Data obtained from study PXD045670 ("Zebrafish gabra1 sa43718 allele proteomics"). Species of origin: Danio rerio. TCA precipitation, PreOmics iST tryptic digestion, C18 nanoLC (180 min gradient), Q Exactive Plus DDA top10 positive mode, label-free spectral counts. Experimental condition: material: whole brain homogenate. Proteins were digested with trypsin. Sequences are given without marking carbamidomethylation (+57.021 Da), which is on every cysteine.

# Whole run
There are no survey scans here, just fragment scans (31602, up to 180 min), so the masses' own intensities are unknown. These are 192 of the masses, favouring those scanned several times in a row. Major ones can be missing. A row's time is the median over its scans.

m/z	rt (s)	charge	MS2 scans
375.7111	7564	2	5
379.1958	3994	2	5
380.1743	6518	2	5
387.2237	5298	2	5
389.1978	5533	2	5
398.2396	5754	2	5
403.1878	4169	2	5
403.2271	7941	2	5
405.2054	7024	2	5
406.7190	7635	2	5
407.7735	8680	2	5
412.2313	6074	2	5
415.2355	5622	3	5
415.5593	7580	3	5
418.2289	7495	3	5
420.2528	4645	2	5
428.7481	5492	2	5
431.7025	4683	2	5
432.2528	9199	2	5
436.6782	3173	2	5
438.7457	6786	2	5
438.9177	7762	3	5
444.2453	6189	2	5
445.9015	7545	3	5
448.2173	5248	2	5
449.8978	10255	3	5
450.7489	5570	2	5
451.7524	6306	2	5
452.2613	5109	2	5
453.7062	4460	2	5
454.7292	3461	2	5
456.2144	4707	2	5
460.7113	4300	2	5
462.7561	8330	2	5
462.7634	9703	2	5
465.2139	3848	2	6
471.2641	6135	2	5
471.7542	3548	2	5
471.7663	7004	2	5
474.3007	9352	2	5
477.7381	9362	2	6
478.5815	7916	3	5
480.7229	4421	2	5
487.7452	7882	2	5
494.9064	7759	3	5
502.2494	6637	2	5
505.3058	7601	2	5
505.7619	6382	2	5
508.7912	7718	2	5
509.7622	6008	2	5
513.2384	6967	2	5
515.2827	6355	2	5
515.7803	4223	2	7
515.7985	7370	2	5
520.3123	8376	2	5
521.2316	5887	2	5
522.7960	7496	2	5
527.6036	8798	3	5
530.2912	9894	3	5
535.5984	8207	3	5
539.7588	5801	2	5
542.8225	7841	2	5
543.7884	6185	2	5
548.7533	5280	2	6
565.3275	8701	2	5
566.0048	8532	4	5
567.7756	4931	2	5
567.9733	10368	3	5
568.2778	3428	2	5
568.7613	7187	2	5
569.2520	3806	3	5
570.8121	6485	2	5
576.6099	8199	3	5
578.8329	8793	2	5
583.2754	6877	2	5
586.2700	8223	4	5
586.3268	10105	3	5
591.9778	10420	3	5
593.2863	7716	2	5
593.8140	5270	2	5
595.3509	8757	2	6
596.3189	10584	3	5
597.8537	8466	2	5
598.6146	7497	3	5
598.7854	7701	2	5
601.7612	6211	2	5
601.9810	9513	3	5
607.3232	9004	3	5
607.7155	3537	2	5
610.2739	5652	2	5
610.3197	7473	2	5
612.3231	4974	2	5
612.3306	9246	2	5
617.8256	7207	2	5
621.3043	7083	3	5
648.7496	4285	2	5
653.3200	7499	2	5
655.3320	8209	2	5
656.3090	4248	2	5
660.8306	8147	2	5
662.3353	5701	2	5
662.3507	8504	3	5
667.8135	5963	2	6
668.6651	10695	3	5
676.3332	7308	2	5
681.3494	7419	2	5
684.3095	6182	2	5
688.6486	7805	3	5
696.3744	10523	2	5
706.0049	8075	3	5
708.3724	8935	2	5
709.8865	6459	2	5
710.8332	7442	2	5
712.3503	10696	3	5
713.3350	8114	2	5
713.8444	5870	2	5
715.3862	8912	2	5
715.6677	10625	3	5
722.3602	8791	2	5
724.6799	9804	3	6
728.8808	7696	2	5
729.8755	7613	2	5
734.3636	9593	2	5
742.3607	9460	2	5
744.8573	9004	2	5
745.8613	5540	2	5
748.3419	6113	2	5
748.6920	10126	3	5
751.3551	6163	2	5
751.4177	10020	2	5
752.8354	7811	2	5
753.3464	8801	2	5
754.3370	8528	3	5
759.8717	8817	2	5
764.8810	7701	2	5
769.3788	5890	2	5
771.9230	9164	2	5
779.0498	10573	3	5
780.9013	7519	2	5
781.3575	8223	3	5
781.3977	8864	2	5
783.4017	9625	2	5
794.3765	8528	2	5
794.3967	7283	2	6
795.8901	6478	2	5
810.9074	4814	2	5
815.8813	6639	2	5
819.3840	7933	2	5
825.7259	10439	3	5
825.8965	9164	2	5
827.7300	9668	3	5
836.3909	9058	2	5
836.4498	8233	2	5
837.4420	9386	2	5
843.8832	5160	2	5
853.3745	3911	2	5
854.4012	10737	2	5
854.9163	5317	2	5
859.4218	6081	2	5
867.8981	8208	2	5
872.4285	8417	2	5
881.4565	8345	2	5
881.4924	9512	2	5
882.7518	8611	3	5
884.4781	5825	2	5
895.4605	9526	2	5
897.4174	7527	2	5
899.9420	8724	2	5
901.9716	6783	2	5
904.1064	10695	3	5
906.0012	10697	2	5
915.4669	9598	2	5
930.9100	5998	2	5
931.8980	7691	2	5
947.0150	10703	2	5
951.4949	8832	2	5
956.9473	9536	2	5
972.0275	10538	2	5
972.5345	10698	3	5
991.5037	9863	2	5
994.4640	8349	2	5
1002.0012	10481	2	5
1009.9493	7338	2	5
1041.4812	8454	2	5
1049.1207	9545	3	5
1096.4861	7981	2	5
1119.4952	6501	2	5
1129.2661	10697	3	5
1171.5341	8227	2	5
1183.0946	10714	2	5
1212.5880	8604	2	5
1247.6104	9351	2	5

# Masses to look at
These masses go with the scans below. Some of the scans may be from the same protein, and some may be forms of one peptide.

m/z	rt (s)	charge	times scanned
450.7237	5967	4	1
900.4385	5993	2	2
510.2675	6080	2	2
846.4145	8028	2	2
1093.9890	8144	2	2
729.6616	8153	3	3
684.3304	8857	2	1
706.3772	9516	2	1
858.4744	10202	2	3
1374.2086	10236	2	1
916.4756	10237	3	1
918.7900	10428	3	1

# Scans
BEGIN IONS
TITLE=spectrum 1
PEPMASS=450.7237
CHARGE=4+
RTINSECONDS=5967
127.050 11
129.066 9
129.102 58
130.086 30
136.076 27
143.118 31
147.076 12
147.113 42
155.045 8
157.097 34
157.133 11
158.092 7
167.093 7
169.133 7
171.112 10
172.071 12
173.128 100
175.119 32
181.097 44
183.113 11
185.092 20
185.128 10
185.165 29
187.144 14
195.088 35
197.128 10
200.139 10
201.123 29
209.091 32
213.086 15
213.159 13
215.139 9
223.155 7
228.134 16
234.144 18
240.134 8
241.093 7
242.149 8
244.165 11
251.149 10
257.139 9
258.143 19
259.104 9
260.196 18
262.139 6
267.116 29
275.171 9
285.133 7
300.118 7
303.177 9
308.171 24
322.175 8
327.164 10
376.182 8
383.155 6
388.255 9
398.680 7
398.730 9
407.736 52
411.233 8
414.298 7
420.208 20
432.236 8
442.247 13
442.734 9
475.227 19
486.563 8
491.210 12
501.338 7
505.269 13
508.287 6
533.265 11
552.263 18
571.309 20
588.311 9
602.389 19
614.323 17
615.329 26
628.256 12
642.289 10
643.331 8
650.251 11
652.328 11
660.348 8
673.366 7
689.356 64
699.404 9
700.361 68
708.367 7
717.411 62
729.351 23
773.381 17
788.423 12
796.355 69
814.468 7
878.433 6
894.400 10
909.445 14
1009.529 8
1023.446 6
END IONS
Best candidate: EPVGNSIGHLPAHDNDK
P(correct): 0.99
Interpreted peaks: y1 +K (147.113); y2 +D (262.139); y3 +N (376.182); y4 +D (491.210); y5 +H (628.256); y7 +PA (796.355); y7++ (398.680); y8 +L (909.445); y10++ +GH (552.263); y12++ +SI (652.328); y1-H2O (129.102); y1-NH3 (130.086); y14-NH3++ (729.351); b2-H2O (209.091)

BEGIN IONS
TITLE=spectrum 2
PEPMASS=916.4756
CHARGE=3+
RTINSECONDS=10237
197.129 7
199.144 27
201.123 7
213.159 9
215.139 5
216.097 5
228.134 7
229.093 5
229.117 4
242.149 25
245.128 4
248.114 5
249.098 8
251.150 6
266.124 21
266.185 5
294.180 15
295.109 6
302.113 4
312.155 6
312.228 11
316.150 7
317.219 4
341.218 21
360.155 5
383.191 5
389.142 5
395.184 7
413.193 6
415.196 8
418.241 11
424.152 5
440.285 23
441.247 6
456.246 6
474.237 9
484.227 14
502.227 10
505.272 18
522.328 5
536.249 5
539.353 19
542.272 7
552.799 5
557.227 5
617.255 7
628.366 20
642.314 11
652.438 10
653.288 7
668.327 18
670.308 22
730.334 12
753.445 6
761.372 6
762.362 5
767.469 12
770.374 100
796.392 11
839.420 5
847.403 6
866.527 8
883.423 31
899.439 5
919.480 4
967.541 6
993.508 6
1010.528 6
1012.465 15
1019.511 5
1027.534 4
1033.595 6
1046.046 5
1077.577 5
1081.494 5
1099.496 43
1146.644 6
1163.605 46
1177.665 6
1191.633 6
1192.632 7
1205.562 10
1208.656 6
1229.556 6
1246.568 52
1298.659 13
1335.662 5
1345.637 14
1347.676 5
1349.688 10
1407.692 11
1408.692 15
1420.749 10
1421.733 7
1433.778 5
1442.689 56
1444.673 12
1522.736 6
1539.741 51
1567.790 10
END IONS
Best candidate: VVLQVIDVNNNPPVFSESQYSGSVR
P(correct): 0.99
Interpreted peaks: y4 (418.241); y5 +S (505.272); y7 +QY (796.392); y8 +S (883.423); y9 +E (1012.465); y10 +S (1099.496); y11 +F (1246.568); y12 +V (1345.637); y13 +P (1442.689); y14 +P (1539.741); y14++ (770.374); b2 +VV (199.144); b3 +L (312.228); b4 +Q (440.285); b5 +V (539.353); b6 +I (652.438); b7 +D (767.469); b8 +V (866.527); b11 +NNN (1208.656); y10-H2O (1081.494); y14-H2O++ (761.372); b5-NH3 (522.328); b11-NH3 (1191.633); internal-PV (197.129); internal-ID-CO (201.123); internal-VL (213.159); internal-SQ (216.097); internal-QV (228.134); internal-NN (229.093); internal-ID (229.117); internal-LQ (242.149); internal-PPV (294.180); internal-VLQ (341.218); internal-PPVF (441.247); internal-QVID (456.246); b11-NH3 isotope (1192.632)

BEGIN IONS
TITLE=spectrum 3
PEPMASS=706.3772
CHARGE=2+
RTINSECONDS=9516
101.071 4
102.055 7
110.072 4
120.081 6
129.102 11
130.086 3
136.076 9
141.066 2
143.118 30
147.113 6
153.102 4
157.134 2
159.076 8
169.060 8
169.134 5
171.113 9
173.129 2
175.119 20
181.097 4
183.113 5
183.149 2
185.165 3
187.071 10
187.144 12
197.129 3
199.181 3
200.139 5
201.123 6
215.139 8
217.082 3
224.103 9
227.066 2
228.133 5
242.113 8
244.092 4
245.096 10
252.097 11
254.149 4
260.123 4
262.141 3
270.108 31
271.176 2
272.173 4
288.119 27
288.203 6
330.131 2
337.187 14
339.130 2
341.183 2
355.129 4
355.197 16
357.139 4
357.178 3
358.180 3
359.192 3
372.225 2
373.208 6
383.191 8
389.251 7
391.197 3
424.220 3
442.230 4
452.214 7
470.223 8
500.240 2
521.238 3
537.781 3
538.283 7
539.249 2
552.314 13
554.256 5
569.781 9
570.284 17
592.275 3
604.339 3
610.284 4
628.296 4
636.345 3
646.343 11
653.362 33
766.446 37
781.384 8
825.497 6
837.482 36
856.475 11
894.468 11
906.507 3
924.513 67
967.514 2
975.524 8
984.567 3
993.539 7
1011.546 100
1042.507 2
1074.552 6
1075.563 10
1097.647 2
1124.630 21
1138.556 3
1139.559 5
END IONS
Best candidate: EGTLSSALTYTLR
P(correct): 0.99
Interpreted peaks: y1 +R (175.119); y2 +L (288.203); y3 +T (389.251); y4 +Y (552.314); y5 +T (653.362); y6 +L (766.446); y7 +A (837.482); y8 +S (924.513); y9 +S (1011.546); y10 +L (1124.630); b2 +EG (187.071); b3 +T (288.119); y2-NH3 (271.176); y3-NH3 (372.225); y8-H2O (906.507); y9-H2O (993.539); y11-H2O++ (604.339); b2-H2O (169.060); b3-H2O (270.108); b4-H2O (383.191); b5-H2O (470.223); b7-H2O (628.296); a1 (102.055); a2 (159.076); a3 (260.123); internal-LS-CO (173.129); internal-LS-H2O (183.113); internal-TL-CO (187.144); internal-TL-H2O (197.129); internal-LS (201.123); internal-TL (215.139); internal-GTLS (359.192); internal-SALT (373.208); imm. Y (136.076)
Another precursor seems to contribute: TGLPM[+15.9949]INLYTDR/2 at m/z 705.36, with y4 (554.256); y6 (781.384); y7 (894.468); y9 (1138.556)

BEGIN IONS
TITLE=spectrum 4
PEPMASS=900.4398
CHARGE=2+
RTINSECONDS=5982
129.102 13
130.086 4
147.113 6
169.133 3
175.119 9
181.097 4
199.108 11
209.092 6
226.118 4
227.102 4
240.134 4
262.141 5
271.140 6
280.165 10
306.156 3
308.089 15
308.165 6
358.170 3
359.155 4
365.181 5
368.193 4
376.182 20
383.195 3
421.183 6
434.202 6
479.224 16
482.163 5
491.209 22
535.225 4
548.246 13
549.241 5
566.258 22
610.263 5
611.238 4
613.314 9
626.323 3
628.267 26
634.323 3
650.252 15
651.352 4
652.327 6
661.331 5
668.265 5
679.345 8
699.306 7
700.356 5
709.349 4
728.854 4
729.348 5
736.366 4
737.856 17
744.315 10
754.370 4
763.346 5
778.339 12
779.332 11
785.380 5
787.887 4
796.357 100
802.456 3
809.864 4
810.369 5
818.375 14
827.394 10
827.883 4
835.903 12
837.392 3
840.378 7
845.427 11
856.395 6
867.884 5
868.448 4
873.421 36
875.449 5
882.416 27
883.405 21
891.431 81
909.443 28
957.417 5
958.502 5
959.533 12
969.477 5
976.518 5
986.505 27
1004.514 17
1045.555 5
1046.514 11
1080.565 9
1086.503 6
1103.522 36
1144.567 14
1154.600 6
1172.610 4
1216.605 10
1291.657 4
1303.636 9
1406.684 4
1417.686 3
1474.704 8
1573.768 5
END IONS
Same neutral mass as scan 1, in a different charge state and at about the same time. Shared peaks include scan 1's y1, y2, y3, y4, y5, y7, y8 and y12++.
Best candidate: EPVGNSIGHLPAHDNDK
P(correct): 0.99
Interpreted peaks: y1 +K (147.113); y2 +D (262.141); y3 +N (376.182); y4 +D (491.209); y5 +H (628.267); y6 +A (699.306); y7 +P (796.357); y8 +L (909.443); y10 +GH (1103.522); y11 +I (1216.605); y12 +S (1303.636); y12++ (652.327); y13 +N (1417.686); y13++ (709.349); y14 +G (1474.704); y14++ (737.856); y15 +V (1573.768); b2 +EP (227.102); b4 +VG (383.195); b8 (754.370); b9 +H (891.431); b10 +L (1004.514); b12 +PA (1172.610); y1-H2O (129.102); y1-NH3 (130.086); y3-H2O (358.170); y3-NH3 (359.155); y5-H2O (610.263); y5-NH3 (611.238); y7-NH3 (779.332); y10-NH3 (1086.503); y14-H2O++ (728.854); y14-NH3++ (729.348); b2-H2O (209.092); b4-H2O (365.181); b5-H2O (479.224); b6-H2O (566.258); b7-H2O (679.345); b8-H2O (736.366); b9-H2O (873.421); b10-H2O (986.505); b12-H2O (1154.600); b13-H2O (1291.657); b14-H2O (1406.684); b16-H2O++ (818.375); a2 (199.108); a10 (976.518); internal-VGN (271.140); internal-PAH (306.156); internal-PVGN (368.193); internal-PAHD (421.183); internal-HDND (482.163); internal-PAHDN (535.225); internal-PAHDND (650.252)

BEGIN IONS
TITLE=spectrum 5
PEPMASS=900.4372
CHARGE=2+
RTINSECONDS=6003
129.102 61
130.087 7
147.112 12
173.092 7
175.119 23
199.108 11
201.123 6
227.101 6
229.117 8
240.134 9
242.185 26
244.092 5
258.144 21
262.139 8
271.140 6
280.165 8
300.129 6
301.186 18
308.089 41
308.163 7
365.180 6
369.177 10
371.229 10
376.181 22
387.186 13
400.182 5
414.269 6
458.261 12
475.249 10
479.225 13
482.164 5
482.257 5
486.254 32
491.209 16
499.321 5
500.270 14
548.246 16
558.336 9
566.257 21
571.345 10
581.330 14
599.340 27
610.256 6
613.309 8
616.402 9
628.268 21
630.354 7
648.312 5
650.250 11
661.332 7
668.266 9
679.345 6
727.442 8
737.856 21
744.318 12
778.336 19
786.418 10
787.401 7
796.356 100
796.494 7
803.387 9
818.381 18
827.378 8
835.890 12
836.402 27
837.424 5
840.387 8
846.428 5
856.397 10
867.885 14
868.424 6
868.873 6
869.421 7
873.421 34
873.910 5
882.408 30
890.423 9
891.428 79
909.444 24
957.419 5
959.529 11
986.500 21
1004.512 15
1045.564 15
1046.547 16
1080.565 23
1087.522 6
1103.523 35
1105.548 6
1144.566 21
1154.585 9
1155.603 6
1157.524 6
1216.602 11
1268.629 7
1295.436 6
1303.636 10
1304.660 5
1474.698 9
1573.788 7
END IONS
Same precursor as scan 4 and at about the same time. Recurring here: that scan's y5, y7, y8, y10, y11, y12, y14 and y14++.
Best candidate: EPVGNSIGHLPAHDNDK
P(correct): 0.99
Interpreted peaks: y1 +K (147.112); y2 +D (262.139); y3 +N (376.181); y4 +D (491.209); y5 +H (628.268); y7 +PA (796.356); y8 +L (909.444); y10 +GH (1103.523); y11 +I (1216.602); y12 +S (1303.636); y14 +GN (1474.698); y14++ (737.856); b2 +EP (227.101); b9 (891.428); b10 +L (1004.512); b16++ (827.378); y1-H2O (129.102); y1-NH3 (130.087); y5-H2O (610.256); y7-H2O (778.336); b3-H2O (308.163); b4-H2O (365.180); b5-H2O (479.225); b6-H2O (566.257); b7-H2O (679.345); b9-H2O (873.421); b10-H2O (986.500); b12-H2O (1154.585); b16-H2O++ (818.381); a2 (199.108); internal-SI (201.123); internal-SIG-H2O (240.134); internal-SIG (258.144); internal-VGN (271.140); internal-HDND (482.164); internal-PAHDND (650.250)

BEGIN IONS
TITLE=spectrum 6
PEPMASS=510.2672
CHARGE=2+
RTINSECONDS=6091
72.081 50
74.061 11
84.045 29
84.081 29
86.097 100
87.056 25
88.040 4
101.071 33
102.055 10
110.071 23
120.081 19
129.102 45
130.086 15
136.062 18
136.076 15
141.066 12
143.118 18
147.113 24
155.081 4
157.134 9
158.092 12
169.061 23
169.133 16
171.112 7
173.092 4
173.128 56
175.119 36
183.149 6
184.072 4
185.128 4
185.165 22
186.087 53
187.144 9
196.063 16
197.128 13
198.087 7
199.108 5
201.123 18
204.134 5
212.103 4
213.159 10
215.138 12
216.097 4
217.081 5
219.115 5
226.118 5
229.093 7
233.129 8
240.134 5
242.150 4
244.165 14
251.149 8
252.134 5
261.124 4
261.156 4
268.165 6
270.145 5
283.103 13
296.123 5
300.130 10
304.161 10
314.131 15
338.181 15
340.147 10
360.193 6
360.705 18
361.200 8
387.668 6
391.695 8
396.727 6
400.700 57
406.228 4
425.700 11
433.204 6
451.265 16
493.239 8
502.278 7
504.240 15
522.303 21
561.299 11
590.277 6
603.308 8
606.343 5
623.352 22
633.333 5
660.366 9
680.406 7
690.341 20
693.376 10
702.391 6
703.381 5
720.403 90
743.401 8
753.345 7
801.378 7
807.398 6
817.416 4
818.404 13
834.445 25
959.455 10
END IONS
Best candidate: ANNPTALYR
P(correct): 0.99
Interpreted peaks: y1 +R (175.119); y2 +Y (338.181); y3 +L (451.265); y4 +A (522.303); y5 +T (623.352); y6 +P (720.403); y6++ (360.705); y7 +N (834.445); b2 +AN (186.087); b3 +N (300.130); y6-H2O (702.391); y6-NH3 (703.381); y7-NH3 (817.416); b2-NH3 (169.061); b3-NH3 (283.103); a2 (158.092); internal-PTA-H2O (252.134); internal-PTA (270.145); imm. T (74.061); imm. L/I (86.097); imm. N (87.056); imm. Y (136.076)

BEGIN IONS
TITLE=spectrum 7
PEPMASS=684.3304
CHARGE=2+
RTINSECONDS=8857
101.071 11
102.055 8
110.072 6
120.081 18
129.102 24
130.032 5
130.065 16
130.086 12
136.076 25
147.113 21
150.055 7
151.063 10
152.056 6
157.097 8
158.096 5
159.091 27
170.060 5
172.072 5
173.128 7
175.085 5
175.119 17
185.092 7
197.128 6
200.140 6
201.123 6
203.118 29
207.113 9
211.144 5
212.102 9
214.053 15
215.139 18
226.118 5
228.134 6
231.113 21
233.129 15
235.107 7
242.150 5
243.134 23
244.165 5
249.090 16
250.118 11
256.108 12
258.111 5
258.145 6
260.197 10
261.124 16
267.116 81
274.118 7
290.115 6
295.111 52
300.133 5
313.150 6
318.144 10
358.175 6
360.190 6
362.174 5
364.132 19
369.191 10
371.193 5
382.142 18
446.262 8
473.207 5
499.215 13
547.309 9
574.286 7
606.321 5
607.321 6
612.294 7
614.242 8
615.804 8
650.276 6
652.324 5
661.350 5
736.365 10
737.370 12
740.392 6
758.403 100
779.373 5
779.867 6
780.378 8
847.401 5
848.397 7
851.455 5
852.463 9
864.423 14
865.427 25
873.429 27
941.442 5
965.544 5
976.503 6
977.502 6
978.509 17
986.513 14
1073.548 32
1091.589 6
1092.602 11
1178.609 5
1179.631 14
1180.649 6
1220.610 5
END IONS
Best candidate: M[+15.9949]FSIDPNTGEIK
P(correct): 0.99
Interpreted peaks: y1 +K (147.113); y2 +I (260.197); y4 +GE (446.262); y5 +T (547.309); y6 +N (661.350); y7 +P (758.403); y8 +D (873.429); y9 +I (986.513); y10 +S (1073.548); y11 +F (1220.610); b2 +M[+15.9949]F (295.111); b3 +S (382.142); y1-H2O (129.102); y1-NH3 (130.086); y7-H2O (740.392); y7-NH3++ (371.193); b2-CH4SO (231.113); b3-CH4SO (318.144); b3-H2O (364.132); a2 (267.116); precursor-CH4SO++ (652.324); internal-PNT (313.150); internal-PNTGE (499.215); internal-PNTGEI (612.294); imm. E (102.055); imm. F (120.081)

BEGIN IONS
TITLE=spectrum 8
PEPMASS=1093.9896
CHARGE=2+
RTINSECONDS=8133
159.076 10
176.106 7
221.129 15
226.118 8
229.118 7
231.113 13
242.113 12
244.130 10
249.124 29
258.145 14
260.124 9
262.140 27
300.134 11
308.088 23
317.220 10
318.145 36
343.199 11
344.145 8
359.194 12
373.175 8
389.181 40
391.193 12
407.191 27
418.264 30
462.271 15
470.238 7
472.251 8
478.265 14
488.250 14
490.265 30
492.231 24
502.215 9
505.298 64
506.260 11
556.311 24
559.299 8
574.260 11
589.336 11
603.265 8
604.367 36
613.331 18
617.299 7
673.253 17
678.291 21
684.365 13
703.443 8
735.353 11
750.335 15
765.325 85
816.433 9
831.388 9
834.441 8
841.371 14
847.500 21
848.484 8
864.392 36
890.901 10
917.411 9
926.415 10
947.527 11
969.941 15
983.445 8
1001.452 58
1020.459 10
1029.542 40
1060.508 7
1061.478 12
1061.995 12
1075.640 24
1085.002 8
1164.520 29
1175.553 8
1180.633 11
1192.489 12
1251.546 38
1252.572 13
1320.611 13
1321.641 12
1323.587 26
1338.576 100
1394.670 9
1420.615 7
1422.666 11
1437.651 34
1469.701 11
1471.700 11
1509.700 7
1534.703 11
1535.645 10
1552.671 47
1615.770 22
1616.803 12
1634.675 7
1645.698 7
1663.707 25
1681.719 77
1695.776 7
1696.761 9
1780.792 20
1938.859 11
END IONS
Best candidate: FTSAVEDVSSYHVSGETEDK
P(correct): 0.99
Interpreted peaks: y2 +DK (262.140); y4 +TE (492.231); y6 +GE (678.291); y7 +S (765.325); y8 +V (864.392); y9 +H (1001.452); y10 +Y (1164.520); y11 +S (1251.546); y12 +S (1338.576); y13 +V (1437.651); y14 +D (1552.671); y15 +E (1681.719); y15++ (841.371); y16 +V (1780.792); y16++ (890.901); y17++ +A (926.415); y18 +S (1938.859); y18++ (969.941); y19++ +T (1020.459); b2 +FT (249.124); b4 +SA (407.191); b5 +V (506.260); b7 +ED (750.335); b12 (1323.587); b13 +V (1422.666); b14 +S (1509.700); b16 +GE (1695.776); y2-H2O (244.130); y3-H2O (373.175); y5-H2O (603.265); y9-H2O (983.445); y10-NH3++ (574.260); y13-NH3 (1420.615); y14-NH3 (1535.645); y15-H2O (1663.707); y17-H2O++ (917.411); b2-H2O (231.113); b3-H2O (318.145); b4-H2O (389.181); b5-H2O (488.250); b6-H2O (617.299); b8-H2O (831.388); a2 (221.129); a5 (478.265); a13 (1394.670); precursor-H2O++ (1085.002); internal-SA (159.076); internal-VE (229.118); internal-TSA-H2O (242.113); internal-SAV (258.145); internal-TSA (260.124); internal-VED (344.145); internal-TSAV (359.194)

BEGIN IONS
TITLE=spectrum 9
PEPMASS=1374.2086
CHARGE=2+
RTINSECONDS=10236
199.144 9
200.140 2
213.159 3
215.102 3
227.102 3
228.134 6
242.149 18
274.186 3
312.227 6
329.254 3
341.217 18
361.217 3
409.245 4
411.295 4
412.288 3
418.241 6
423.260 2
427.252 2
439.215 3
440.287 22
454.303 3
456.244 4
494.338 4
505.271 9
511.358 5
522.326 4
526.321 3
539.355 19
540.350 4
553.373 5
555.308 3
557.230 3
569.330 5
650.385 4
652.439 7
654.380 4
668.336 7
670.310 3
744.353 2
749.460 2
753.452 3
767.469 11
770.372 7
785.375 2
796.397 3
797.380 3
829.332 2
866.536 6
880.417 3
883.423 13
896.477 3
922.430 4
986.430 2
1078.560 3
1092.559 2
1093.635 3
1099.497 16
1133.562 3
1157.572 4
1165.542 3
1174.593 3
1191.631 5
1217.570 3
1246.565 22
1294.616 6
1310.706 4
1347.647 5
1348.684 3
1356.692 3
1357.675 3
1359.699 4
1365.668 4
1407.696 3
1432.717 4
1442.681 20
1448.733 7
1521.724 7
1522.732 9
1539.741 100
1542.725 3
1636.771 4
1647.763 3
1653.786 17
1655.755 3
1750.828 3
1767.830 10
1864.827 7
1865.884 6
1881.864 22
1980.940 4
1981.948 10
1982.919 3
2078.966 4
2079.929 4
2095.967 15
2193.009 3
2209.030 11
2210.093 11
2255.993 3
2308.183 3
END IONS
Same neutral mass as scan 2, in a different charge state and at about the same time. Shared peaks include that scan's y5, y7, y8, y10, y11, y13, y14 and y14++.
Best candidate: VVLQVIDVNNNPPVFSESQYSGSVR
P(correct): 0.99
Interpreted peaks: y2 +VR (274.186); y3 +S (361.217); y4 +G (418.241); y5 +S (505.271); y6 +Y (668.336); y7 +Q (796.397); y8 +S (883.423); y10 +SE (1099.497); y11 +F (1246.565); y13 +PV (1442.681); y14 +P (1539.741); y14++ (770.372); y15 +N (1653.786); y16 +N (1767.830); y17 +N (1881.864); y18 +V (1980.940); y19 +D (2095.967); y20 +I (2209.030); b2 +VV (199.144); b3 +L (312.227); b4 +Q (440.287); b5 +V (539.355); b6 +I (652.439); b7 +D (767.469); b8 +V (866.536); y14-H2O (1521.724); y14-NH3 (1522.732); y15-NH3 (1636.771); y16-NH3 (1750.828); y17-NH3 (1864.827); y19-NH3 (2078.966); b4-NH3 (423.260); b5-NH3 (522.326); b7-H2O (749.460); b11-NH3 (1191.631); a5 (511.358); precursor-NH3++ (1365.668); internal-QV-CO (200.140); internal-VL (213.159); internal-DV (215.102); internal-QV (228.134); internal-LQ (242.149); internal-VLQ (341.217); internal-VIDV (427.252); internal-LQVI (454.303); internal-QVID (456.244); y18 isotope (1981.948)

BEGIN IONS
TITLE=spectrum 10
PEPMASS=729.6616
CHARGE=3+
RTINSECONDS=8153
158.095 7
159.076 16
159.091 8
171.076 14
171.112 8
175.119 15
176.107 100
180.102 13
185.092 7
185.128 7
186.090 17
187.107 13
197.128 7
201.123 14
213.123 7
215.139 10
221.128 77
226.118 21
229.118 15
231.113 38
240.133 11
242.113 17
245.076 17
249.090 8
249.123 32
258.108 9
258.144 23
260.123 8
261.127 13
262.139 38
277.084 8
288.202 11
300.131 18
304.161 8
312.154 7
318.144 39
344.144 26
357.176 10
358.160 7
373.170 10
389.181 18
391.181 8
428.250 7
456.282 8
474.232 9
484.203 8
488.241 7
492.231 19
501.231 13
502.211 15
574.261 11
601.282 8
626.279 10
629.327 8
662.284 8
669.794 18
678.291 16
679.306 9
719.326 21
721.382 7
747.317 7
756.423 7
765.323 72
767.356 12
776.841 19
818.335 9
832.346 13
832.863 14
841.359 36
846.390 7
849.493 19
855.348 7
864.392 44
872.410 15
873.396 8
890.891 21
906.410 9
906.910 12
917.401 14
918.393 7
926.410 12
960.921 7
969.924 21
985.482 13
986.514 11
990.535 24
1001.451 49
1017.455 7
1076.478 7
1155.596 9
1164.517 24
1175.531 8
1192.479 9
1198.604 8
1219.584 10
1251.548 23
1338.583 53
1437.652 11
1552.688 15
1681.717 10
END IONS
The same neutral mass as scan 8, in a different charge state and at about the same time. The peaks in common include that scan's y12, y13, y14, y15, y15++, y16++, y17++ and y18++.
Best candidate: FTSAVEDVSSYHVSGETEDK
P(correct): 0.99
Interpreted peaks: y2 +DK (262.139); y3 +E (391.181); y4 +T (492.231); y6 +GE (678.291); y7 +S (765.323); y8 +V (864.392); y9 +H (1001.451); y9++ (501.231); y10 +Y (1164.517); y11 +S (1251.548); y11++ (626.279); y12 +S (1338.583); y12++ (669.794); y13 +V (1437.652); y13++ (719.326); y14 +D (1552.688); y14++ (776.841); y15 +E (1681.717); y15++ (841.359); y16++ +V (890.891); y17++ +A (926.410); y18++ +S (969.924); b2 +FT (249.123); b12++ (662.284); y3-H2O (373.170); y7-H2O (747.317); y8-H2O (846.390); y15-H2O++ (832.346); y17-H2O++ (917.401); y18-H2O++ (960.921); b2-H2O (231.113); b3-H2O (318.144); b4-H2O (389.181); b5-H2O (488.241); a2 (221.128); internal-SA (159.076); internal-AV (171.112); internal-VS (187.107); internal-VE-CO (201.123); internal-VE (229.118); internal-SAV-H2O (240.133); internal-TSA-H2O (242.113); internal-ED (245.076); internal-SAV (258.144); internal-TSA (260.123); internal-VED (344.144)

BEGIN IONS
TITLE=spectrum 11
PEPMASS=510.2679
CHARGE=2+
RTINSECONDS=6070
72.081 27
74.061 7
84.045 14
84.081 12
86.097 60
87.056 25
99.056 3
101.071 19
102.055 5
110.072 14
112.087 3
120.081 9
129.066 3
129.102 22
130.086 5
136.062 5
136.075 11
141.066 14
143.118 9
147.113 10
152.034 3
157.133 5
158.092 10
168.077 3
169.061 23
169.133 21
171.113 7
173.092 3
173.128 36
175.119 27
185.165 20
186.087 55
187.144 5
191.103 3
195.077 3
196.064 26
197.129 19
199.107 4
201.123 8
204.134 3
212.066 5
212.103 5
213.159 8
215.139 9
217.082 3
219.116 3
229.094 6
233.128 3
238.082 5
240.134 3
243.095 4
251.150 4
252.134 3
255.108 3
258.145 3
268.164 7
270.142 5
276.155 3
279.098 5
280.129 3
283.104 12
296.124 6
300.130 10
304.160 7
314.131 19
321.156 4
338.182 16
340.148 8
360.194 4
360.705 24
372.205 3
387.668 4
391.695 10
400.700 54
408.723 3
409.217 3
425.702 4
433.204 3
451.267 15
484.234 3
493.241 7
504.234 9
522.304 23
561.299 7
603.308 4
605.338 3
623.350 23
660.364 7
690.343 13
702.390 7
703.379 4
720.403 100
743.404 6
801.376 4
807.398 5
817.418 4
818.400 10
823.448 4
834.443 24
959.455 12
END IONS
Same precursor as scan 6 and at about the same time. Shared peaks include that scan's y1, y2, y3, y4, y5, y6, y6++ and y7.
Best candidate: ANNPTALYR
P(correct): 0.99
Interpreted peaks: y1 +R (175.119); y2 +Y (338.182); y3 +L (451.267); y4 +A (522.304); y5 +T (623.350); y6 +P (720.403); y6++ (360.705); y7 +N (834.443); b2 +AN (186.087); b3 +N (300.130); y2-NH3 (321.156); y5-H2O (605.338); y6-H2O (702.390); y6-NH3 (703.379); y7-NH3 (817.418); y7-H2O++ (408.723); y7-NH3++ (409.217); b2-H2O (168.077); b2-NH3 (169.061); b3-NH3 (283.104); a2 (158.092); internal-PT-CO (171.113); internal-TA (173.092); internal-PT (199.107); internal-NP (212.103); internal-NN (229.094); internal-PTA-H2O (252.134); internal-PTA (270.142); imm. T (74.061); imm. L/I (86.097); imm. N (87.056); imm. R-NH3 (112.087); imm. Y (136.075)
Another precursor seems to contribute: SLQSVAEER/2 at m/z 509.76, with b2 (201.123); y2 (304.160); y3 (433.204); y5 (603.308); y6 (690.343); y7 (818.400)

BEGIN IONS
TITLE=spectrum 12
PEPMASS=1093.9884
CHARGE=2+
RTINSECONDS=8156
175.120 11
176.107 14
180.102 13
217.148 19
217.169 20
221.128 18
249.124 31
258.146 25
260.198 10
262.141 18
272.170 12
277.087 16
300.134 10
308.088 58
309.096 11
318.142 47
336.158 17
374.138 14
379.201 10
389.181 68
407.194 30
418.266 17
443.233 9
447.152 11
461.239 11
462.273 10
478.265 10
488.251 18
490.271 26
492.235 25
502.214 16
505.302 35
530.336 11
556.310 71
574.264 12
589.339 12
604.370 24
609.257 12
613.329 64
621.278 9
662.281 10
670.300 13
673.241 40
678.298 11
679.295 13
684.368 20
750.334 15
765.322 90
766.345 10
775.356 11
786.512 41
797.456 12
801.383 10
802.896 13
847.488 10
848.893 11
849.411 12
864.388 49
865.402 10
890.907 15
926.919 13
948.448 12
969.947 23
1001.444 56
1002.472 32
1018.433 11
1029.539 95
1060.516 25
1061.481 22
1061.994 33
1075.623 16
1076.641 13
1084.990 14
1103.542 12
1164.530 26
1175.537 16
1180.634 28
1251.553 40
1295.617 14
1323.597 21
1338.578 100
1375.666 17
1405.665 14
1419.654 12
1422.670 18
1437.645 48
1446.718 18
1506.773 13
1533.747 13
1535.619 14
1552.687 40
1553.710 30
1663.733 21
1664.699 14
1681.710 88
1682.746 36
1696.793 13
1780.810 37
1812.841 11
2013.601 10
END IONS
The same neutral mass as scan 10, at another charge and at about the same time. The peaks in common include that scan's y9, y10, y11, y12, y13, y14, y15 and y16++.
Best candidate: FTSAVEDVSSYHVSGETEDK
P(correct): 0.99
Interpreted peaks: y2 +DK (262.141); y4 +TE (492.235); y5 +E (621.278); y6 +G (678.298); y7 +S (765.322); y8 +V (864.388); y9 +H (1001.444); y10 +Y (1164.530); y11 +S (1251.553); y12 +S (1338.578); y13 +V (1437.645); y14 +D (1552.687); y15 +E (1681.710); y16 +V (1780.810); y16++ (890.907); y18++ +SA (969.947); b2 +FT (249.124); b3 +S (336.158); b4 +A (407.194); b7 +VED (750.334); b8 +V (849.411); b12 (1323.597); b13 +V (1422.670); y13-H2O (1419.654); y14-NH3 (1535.619); y15-H2O (1663.733); y15-NH3 (1664.699); b3-H2O (318.142); b4-H2O (389.181); b5-H2O (488.251); a2 (221.128); a4 (379.201); precursor-H2O++ (1084.990); internal-SAV (258.146)

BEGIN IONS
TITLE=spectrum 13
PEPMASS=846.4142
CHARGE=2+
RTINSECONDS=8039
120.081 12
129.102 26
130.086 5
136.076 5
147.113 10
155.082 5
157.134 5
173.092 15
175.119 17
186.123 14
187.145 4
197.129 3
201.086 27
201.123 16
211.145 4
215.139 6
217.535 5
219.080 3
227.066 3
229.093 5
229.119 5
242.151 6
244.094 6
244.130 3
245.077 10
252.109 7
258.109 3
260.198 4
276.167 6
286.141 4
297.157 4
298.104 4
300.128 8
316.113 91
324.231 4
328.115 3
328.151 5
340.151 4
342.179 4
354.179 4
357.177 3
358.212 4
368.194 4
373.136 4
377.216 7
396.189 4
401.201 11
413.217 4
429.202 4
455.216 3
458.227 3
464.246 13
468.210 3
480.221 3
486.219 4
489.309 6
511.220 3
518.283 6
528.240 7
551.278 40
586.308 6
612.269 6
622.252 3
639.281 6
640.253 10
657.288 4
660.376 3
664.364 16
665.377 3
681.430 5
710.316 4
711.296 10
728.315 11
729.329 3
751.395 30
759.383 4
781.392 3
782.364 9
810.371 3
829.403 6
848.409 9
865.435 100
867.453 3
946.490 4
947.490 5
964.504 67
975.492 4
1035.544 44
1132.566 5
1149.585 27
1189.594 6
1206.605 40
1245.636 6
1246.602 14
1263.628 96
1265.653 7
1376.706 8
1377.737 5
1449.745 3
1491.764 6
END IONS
Best candidate: AEDLGGNAVNSLSSTTR
P(correct): 0.99
Interpreted peaks: y1 +R (175.119); y2 +T (276.167); y3 +T (377.216); y4 +S (464.246); y5 +S (551.278); y6 +L (664.364); y7 +S (751.395); y8 +N (865.435); y9 +V (964.504); y10 +A (1035.544); y11 +N (1149.585); y12 +G (1206.605); y13 +G (1263.628); y14 +L (1376.706); b2 +AE (201.086); b3 +D (316.113); b4 +L (429.202); b5 +G (486.219); b7 +GN (657.288); b8 +A (728.315); y8-NH3 (848.409); y9-H2O (946.490); y9-NH3 (947.490); y11-NH3 (1132.566); y12-NH3 (1189.594); y13-NH3 (1246.602); b3-H2O (298.104); b5-H2O (468.210); b7-H2O (639.281); b7-NH3 (640.253); b8-H2O (710.316); b8-NH3 (711.296); b9-NH3 (810.371); a2 (173.092); a4 (401.201); a5 (458.227); internal-SL (201.123); internal-ED-H2O (227.066); internal-GGN (229.093); internal-DL (229.119); internal-ED (245.077); internal-DLG (286.141); internal-GGNA (300.128); internal-LGGN (342.179)

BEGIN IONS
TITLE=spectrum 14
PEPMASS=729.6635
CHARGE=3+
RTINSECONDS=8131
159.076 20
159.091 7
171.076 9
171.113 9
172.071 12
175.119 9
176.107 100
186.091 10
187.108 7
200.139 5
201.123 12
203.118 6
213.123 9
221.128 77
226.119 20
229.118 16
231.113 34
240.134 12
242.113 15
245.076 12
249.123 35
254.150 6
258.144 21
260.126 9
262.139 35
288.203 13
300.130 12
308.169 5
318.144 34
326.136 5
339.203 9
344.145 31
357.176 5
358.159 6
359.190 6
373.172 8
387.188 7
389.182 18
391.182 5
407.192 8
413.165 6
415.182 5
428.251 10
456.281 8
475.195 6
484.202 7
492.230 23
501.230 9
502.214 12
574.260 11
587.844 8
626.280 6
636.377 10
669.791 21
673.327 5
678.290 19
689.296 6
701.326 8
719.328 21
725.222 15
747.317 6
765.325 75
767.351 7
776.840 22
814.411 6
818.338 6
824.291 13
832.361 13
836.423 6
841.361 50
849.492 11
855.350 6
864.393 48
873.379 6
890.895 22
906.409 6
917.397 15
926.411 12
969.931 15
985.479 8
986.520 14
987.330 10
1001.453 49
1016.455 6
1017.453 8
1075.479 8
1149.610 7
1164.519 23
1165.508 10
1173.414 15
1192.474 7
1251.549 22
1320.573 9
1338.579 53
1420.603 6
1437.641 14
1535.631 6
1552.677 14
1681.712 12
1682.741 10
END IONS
The same neutral mass as scan 8, at another charge and at about the same time. Shared peaks include scan 8's y12, y13, y14, y15, y15++, y16++, y17++ and y18++.
Best candidate: FTSAVEDVSSYHVSGETEDK
P(correct): 0.99
Interpreted peaks: y2 +DK (262.139); y3 +E (391.182); y4 +T (492.230); y6 +GE (678.290); y7 +S (765.325); y8 +V (864.393); y9 +H (1001.453); y9++ (501.230); y10 +Y (1164.519); y11 +S (1251.549); y11++ (626.280); y12 +S (1338.579); y12++ (669.791); y13 +V (1437.641); y13++ (719.328); y14 +D (1552.677); y14++ (776.840); y15 +E (1681.712); y15++ (841.361); y16++ +V (890.895); y17++ +A (926.411); y18++ +S (969.931); b2 +FT (249.123); b4 +SA (407.192); y3-H2O (373.172); y7-H2O (747.317); y12-H2O (1320.573); y15-H2O++ (832.361); b2-H2O (231.113); b3-H2O (318.144); b4-H2O (389.182); a2 (221.128); internal-SA (159.076); internal-AV (171.113); internal-VS (187.108); internal-VE-CO (201.123); internal-VE (229.118); internal-SAV-H2O (240.134); internal-TSA-H2O (242.113); internal-ED (245.076); internal-SAV (258.144); internal-TSA (260.126); internal-VED-H2O (326.136); internal-VED (344.145); internal-TSAV (359.190); internal-SAVE (387.188); internal-AVED (415.182); internal-SSYH (475.195)

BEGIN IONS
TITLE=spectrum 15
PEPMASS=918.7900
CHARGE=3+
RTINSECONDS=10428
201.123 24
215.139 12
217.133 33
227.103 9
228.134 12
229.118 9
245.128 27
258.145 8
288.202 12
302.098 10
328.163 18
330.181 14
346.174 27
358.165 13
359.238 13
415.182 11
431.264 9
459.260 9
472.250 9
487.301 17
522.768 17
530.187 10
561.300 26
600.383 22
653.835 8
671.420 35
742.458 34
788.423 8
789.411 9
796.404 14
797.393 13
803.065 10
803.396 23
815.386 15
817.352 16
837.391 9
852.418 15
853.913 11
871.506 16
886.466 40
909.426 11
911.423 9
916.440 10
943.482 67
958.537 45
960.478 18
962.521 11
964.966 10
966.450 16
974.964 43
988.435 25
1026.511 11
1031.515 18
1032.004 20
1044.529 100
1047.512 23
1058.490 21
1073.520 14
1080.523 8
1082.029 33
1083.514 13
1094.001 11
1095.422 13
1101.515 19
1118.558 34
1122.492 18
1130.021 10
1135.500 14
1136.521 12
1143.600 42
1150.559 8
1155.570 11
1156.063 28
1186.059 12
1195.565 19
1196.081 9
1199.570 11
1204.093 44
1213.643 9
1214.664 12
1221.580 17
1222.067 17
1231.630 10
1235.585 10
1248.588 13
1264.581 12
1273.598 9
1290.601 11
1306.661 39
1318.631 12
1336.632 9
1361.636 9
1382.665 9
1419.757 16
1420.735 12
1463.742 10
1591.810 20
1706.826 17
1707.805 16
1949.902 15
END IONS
Best candidate: LSFPFTINQDGDIYVTGPLDREEK
P(correct): 0.99
Interpreted peaks: y4 (561.300); y6 +LD (789.411); y7 +P (886.466); y8 +G (943.482); y8++ (472.250); y9 +T (1044.529); y9++ (522.768); y10 +V (1143.600); y11 +Y (1306.661); y11++ (653.835); y12 +I (1419.757); y14 +GD (1591.810); y14++ (796.404); y15 +D (1706.826); y15++ (853.913); y17++ +NQ (974.964); y18++ +I (1031.515); y19++ +T (1082.029); y20++ +F (1155.570); y21++ +P (1204.093); y21+++ (803.065); b2 +LS (201.123); y2-H2O (258.145); y9-H2O (1026.511); y16-NH3++ (909.426); y17-NH3++ (966.450); y19-NH3++ (1073.520); y21-NH3++ (1195.565); b3-H2O (330.181); b7-H2O (788.423); internal-PFT-H2O (328.163); internal-PFT (346.174); internal-PFTI (459.260); y21+++ isotope (803.396); y20++ isotope (1156.063)
Another precursor seems to contribute: LADDVDLEQVANETHGHVGADLAALCSEAALQAIR/4 at m/z 918.95, with y2 (288.202); y3 (359.238); b4 (415.182); y4 (487.301); y5 (600.383); y6 (671.420); y7 (742.458); y9 (958.537); y10 (1118.558)

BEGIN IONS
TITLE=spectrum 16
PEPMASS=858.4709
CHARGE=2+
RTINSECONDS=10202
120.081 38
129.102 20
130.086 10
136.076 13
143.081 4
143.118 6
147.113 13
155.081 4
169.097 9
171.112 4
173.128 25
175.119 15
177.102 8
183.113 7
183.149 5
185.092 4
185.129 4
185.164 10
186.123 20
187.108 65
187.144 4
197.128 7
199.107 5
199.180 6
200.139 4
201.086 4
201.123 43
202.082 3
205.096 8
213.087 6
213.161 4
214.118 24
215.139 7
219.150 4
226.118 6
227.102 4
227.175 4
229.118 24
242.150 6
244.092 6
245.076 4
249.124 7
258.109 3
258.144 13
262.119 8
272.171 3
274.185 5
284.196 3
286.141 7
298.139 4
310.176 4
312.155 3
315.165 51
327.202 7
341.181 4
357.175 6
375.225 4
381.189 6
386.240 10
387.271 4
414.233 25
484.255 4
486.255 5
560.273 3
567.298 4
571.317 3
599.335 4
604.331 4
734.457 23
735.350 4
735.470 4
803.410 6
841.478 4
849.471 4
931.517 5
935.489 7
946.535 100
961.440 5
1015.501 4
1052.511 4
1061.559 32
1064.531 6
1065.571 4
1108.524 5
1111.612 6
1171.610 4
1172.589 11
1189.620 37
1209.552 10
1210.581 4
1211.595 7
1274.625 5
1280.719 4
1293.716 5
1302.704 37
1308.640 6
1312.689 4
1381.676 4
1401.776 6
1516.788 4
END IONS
Best candidate: TVNVLQDPDYALIVR
P(correct): 0.99
Interpreted peaks: y1 +R (175.119); y2 +V (274.185); y3 +I (387.271); y6 +YAL (734.457); y8 +PD (946.535); y9 +D (1061.559); y10 +Q (1189.620); y11 +L (1302.704); y12 +V (1401.776); b2 +TV (201.123); b3 +N (315.165); b4 +V (414.233); y10-H2O (1171.610); y10-NH3 (1172.589); b2-H2O (183.113); b3-NH3 (298.139); a2 (173.128); a4 (386.240); internal-DP-CO (185.092); internal-AL (185.129); internal-VL-CO (185.164); internal-VN-CO (186.123); internal-LI-CO (199.180); internal-DP (213.087); internal-VL (213.161); internal-VN (214.118); internal-LI (227.175); internal-LQ (242.150); internal-QD (244.092); internal-NVL (327.202); internal-LQD (357.175); internal-PDYAL (560.273); imm. Y (136.076)

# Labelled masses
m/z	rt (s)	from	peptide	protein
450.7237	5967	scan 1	EPVGNSIGHLPAHDNDK	cdh17
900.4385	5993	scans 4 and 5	EPVGNSIGHLPAHDNDK	cdh17
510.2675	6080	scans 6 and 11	ANNPTALYR	cdh17
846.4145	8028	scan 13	AEDLGGNAVNSLSSTTR	cdh17
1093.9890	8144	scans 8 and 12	FTSAVEDVSSYHVSGETEDK	cdh17
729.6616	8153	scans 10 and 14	FTSAVEDVSSYHVSGETEDK	cdh17
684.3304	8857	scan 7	M[+15.9949]FSIDPNTGEIK	cdh17
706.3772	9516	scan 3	EGTLSSALTYTLR	cdh17
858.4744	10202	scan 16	TVNVLQDPDYALIVR	cdh17
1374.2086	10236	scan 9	VVLQVIDVNNNPPVFSESQYSGSVR	cdh17
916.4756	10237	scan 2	VVLQVIDVNNNPPVFSESQYSGSVR	cdh17
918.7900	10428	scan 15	LSFPFTINQDGDIYVTGPLDREEK	cdh17

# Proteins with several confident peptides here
- Scans 1, 2, 3, 4, 5, 6, 7, 8, 9, 10, 11, 12, 13, 14, 15 and 16: 9 peptides of Cadherin-17 precursor (cdh17, A0AB13A8W0). These scans cover residues 48-67, 110-134, 249-280, 315-323, 330-353, 401-430 and 441-452 of its 868 residues.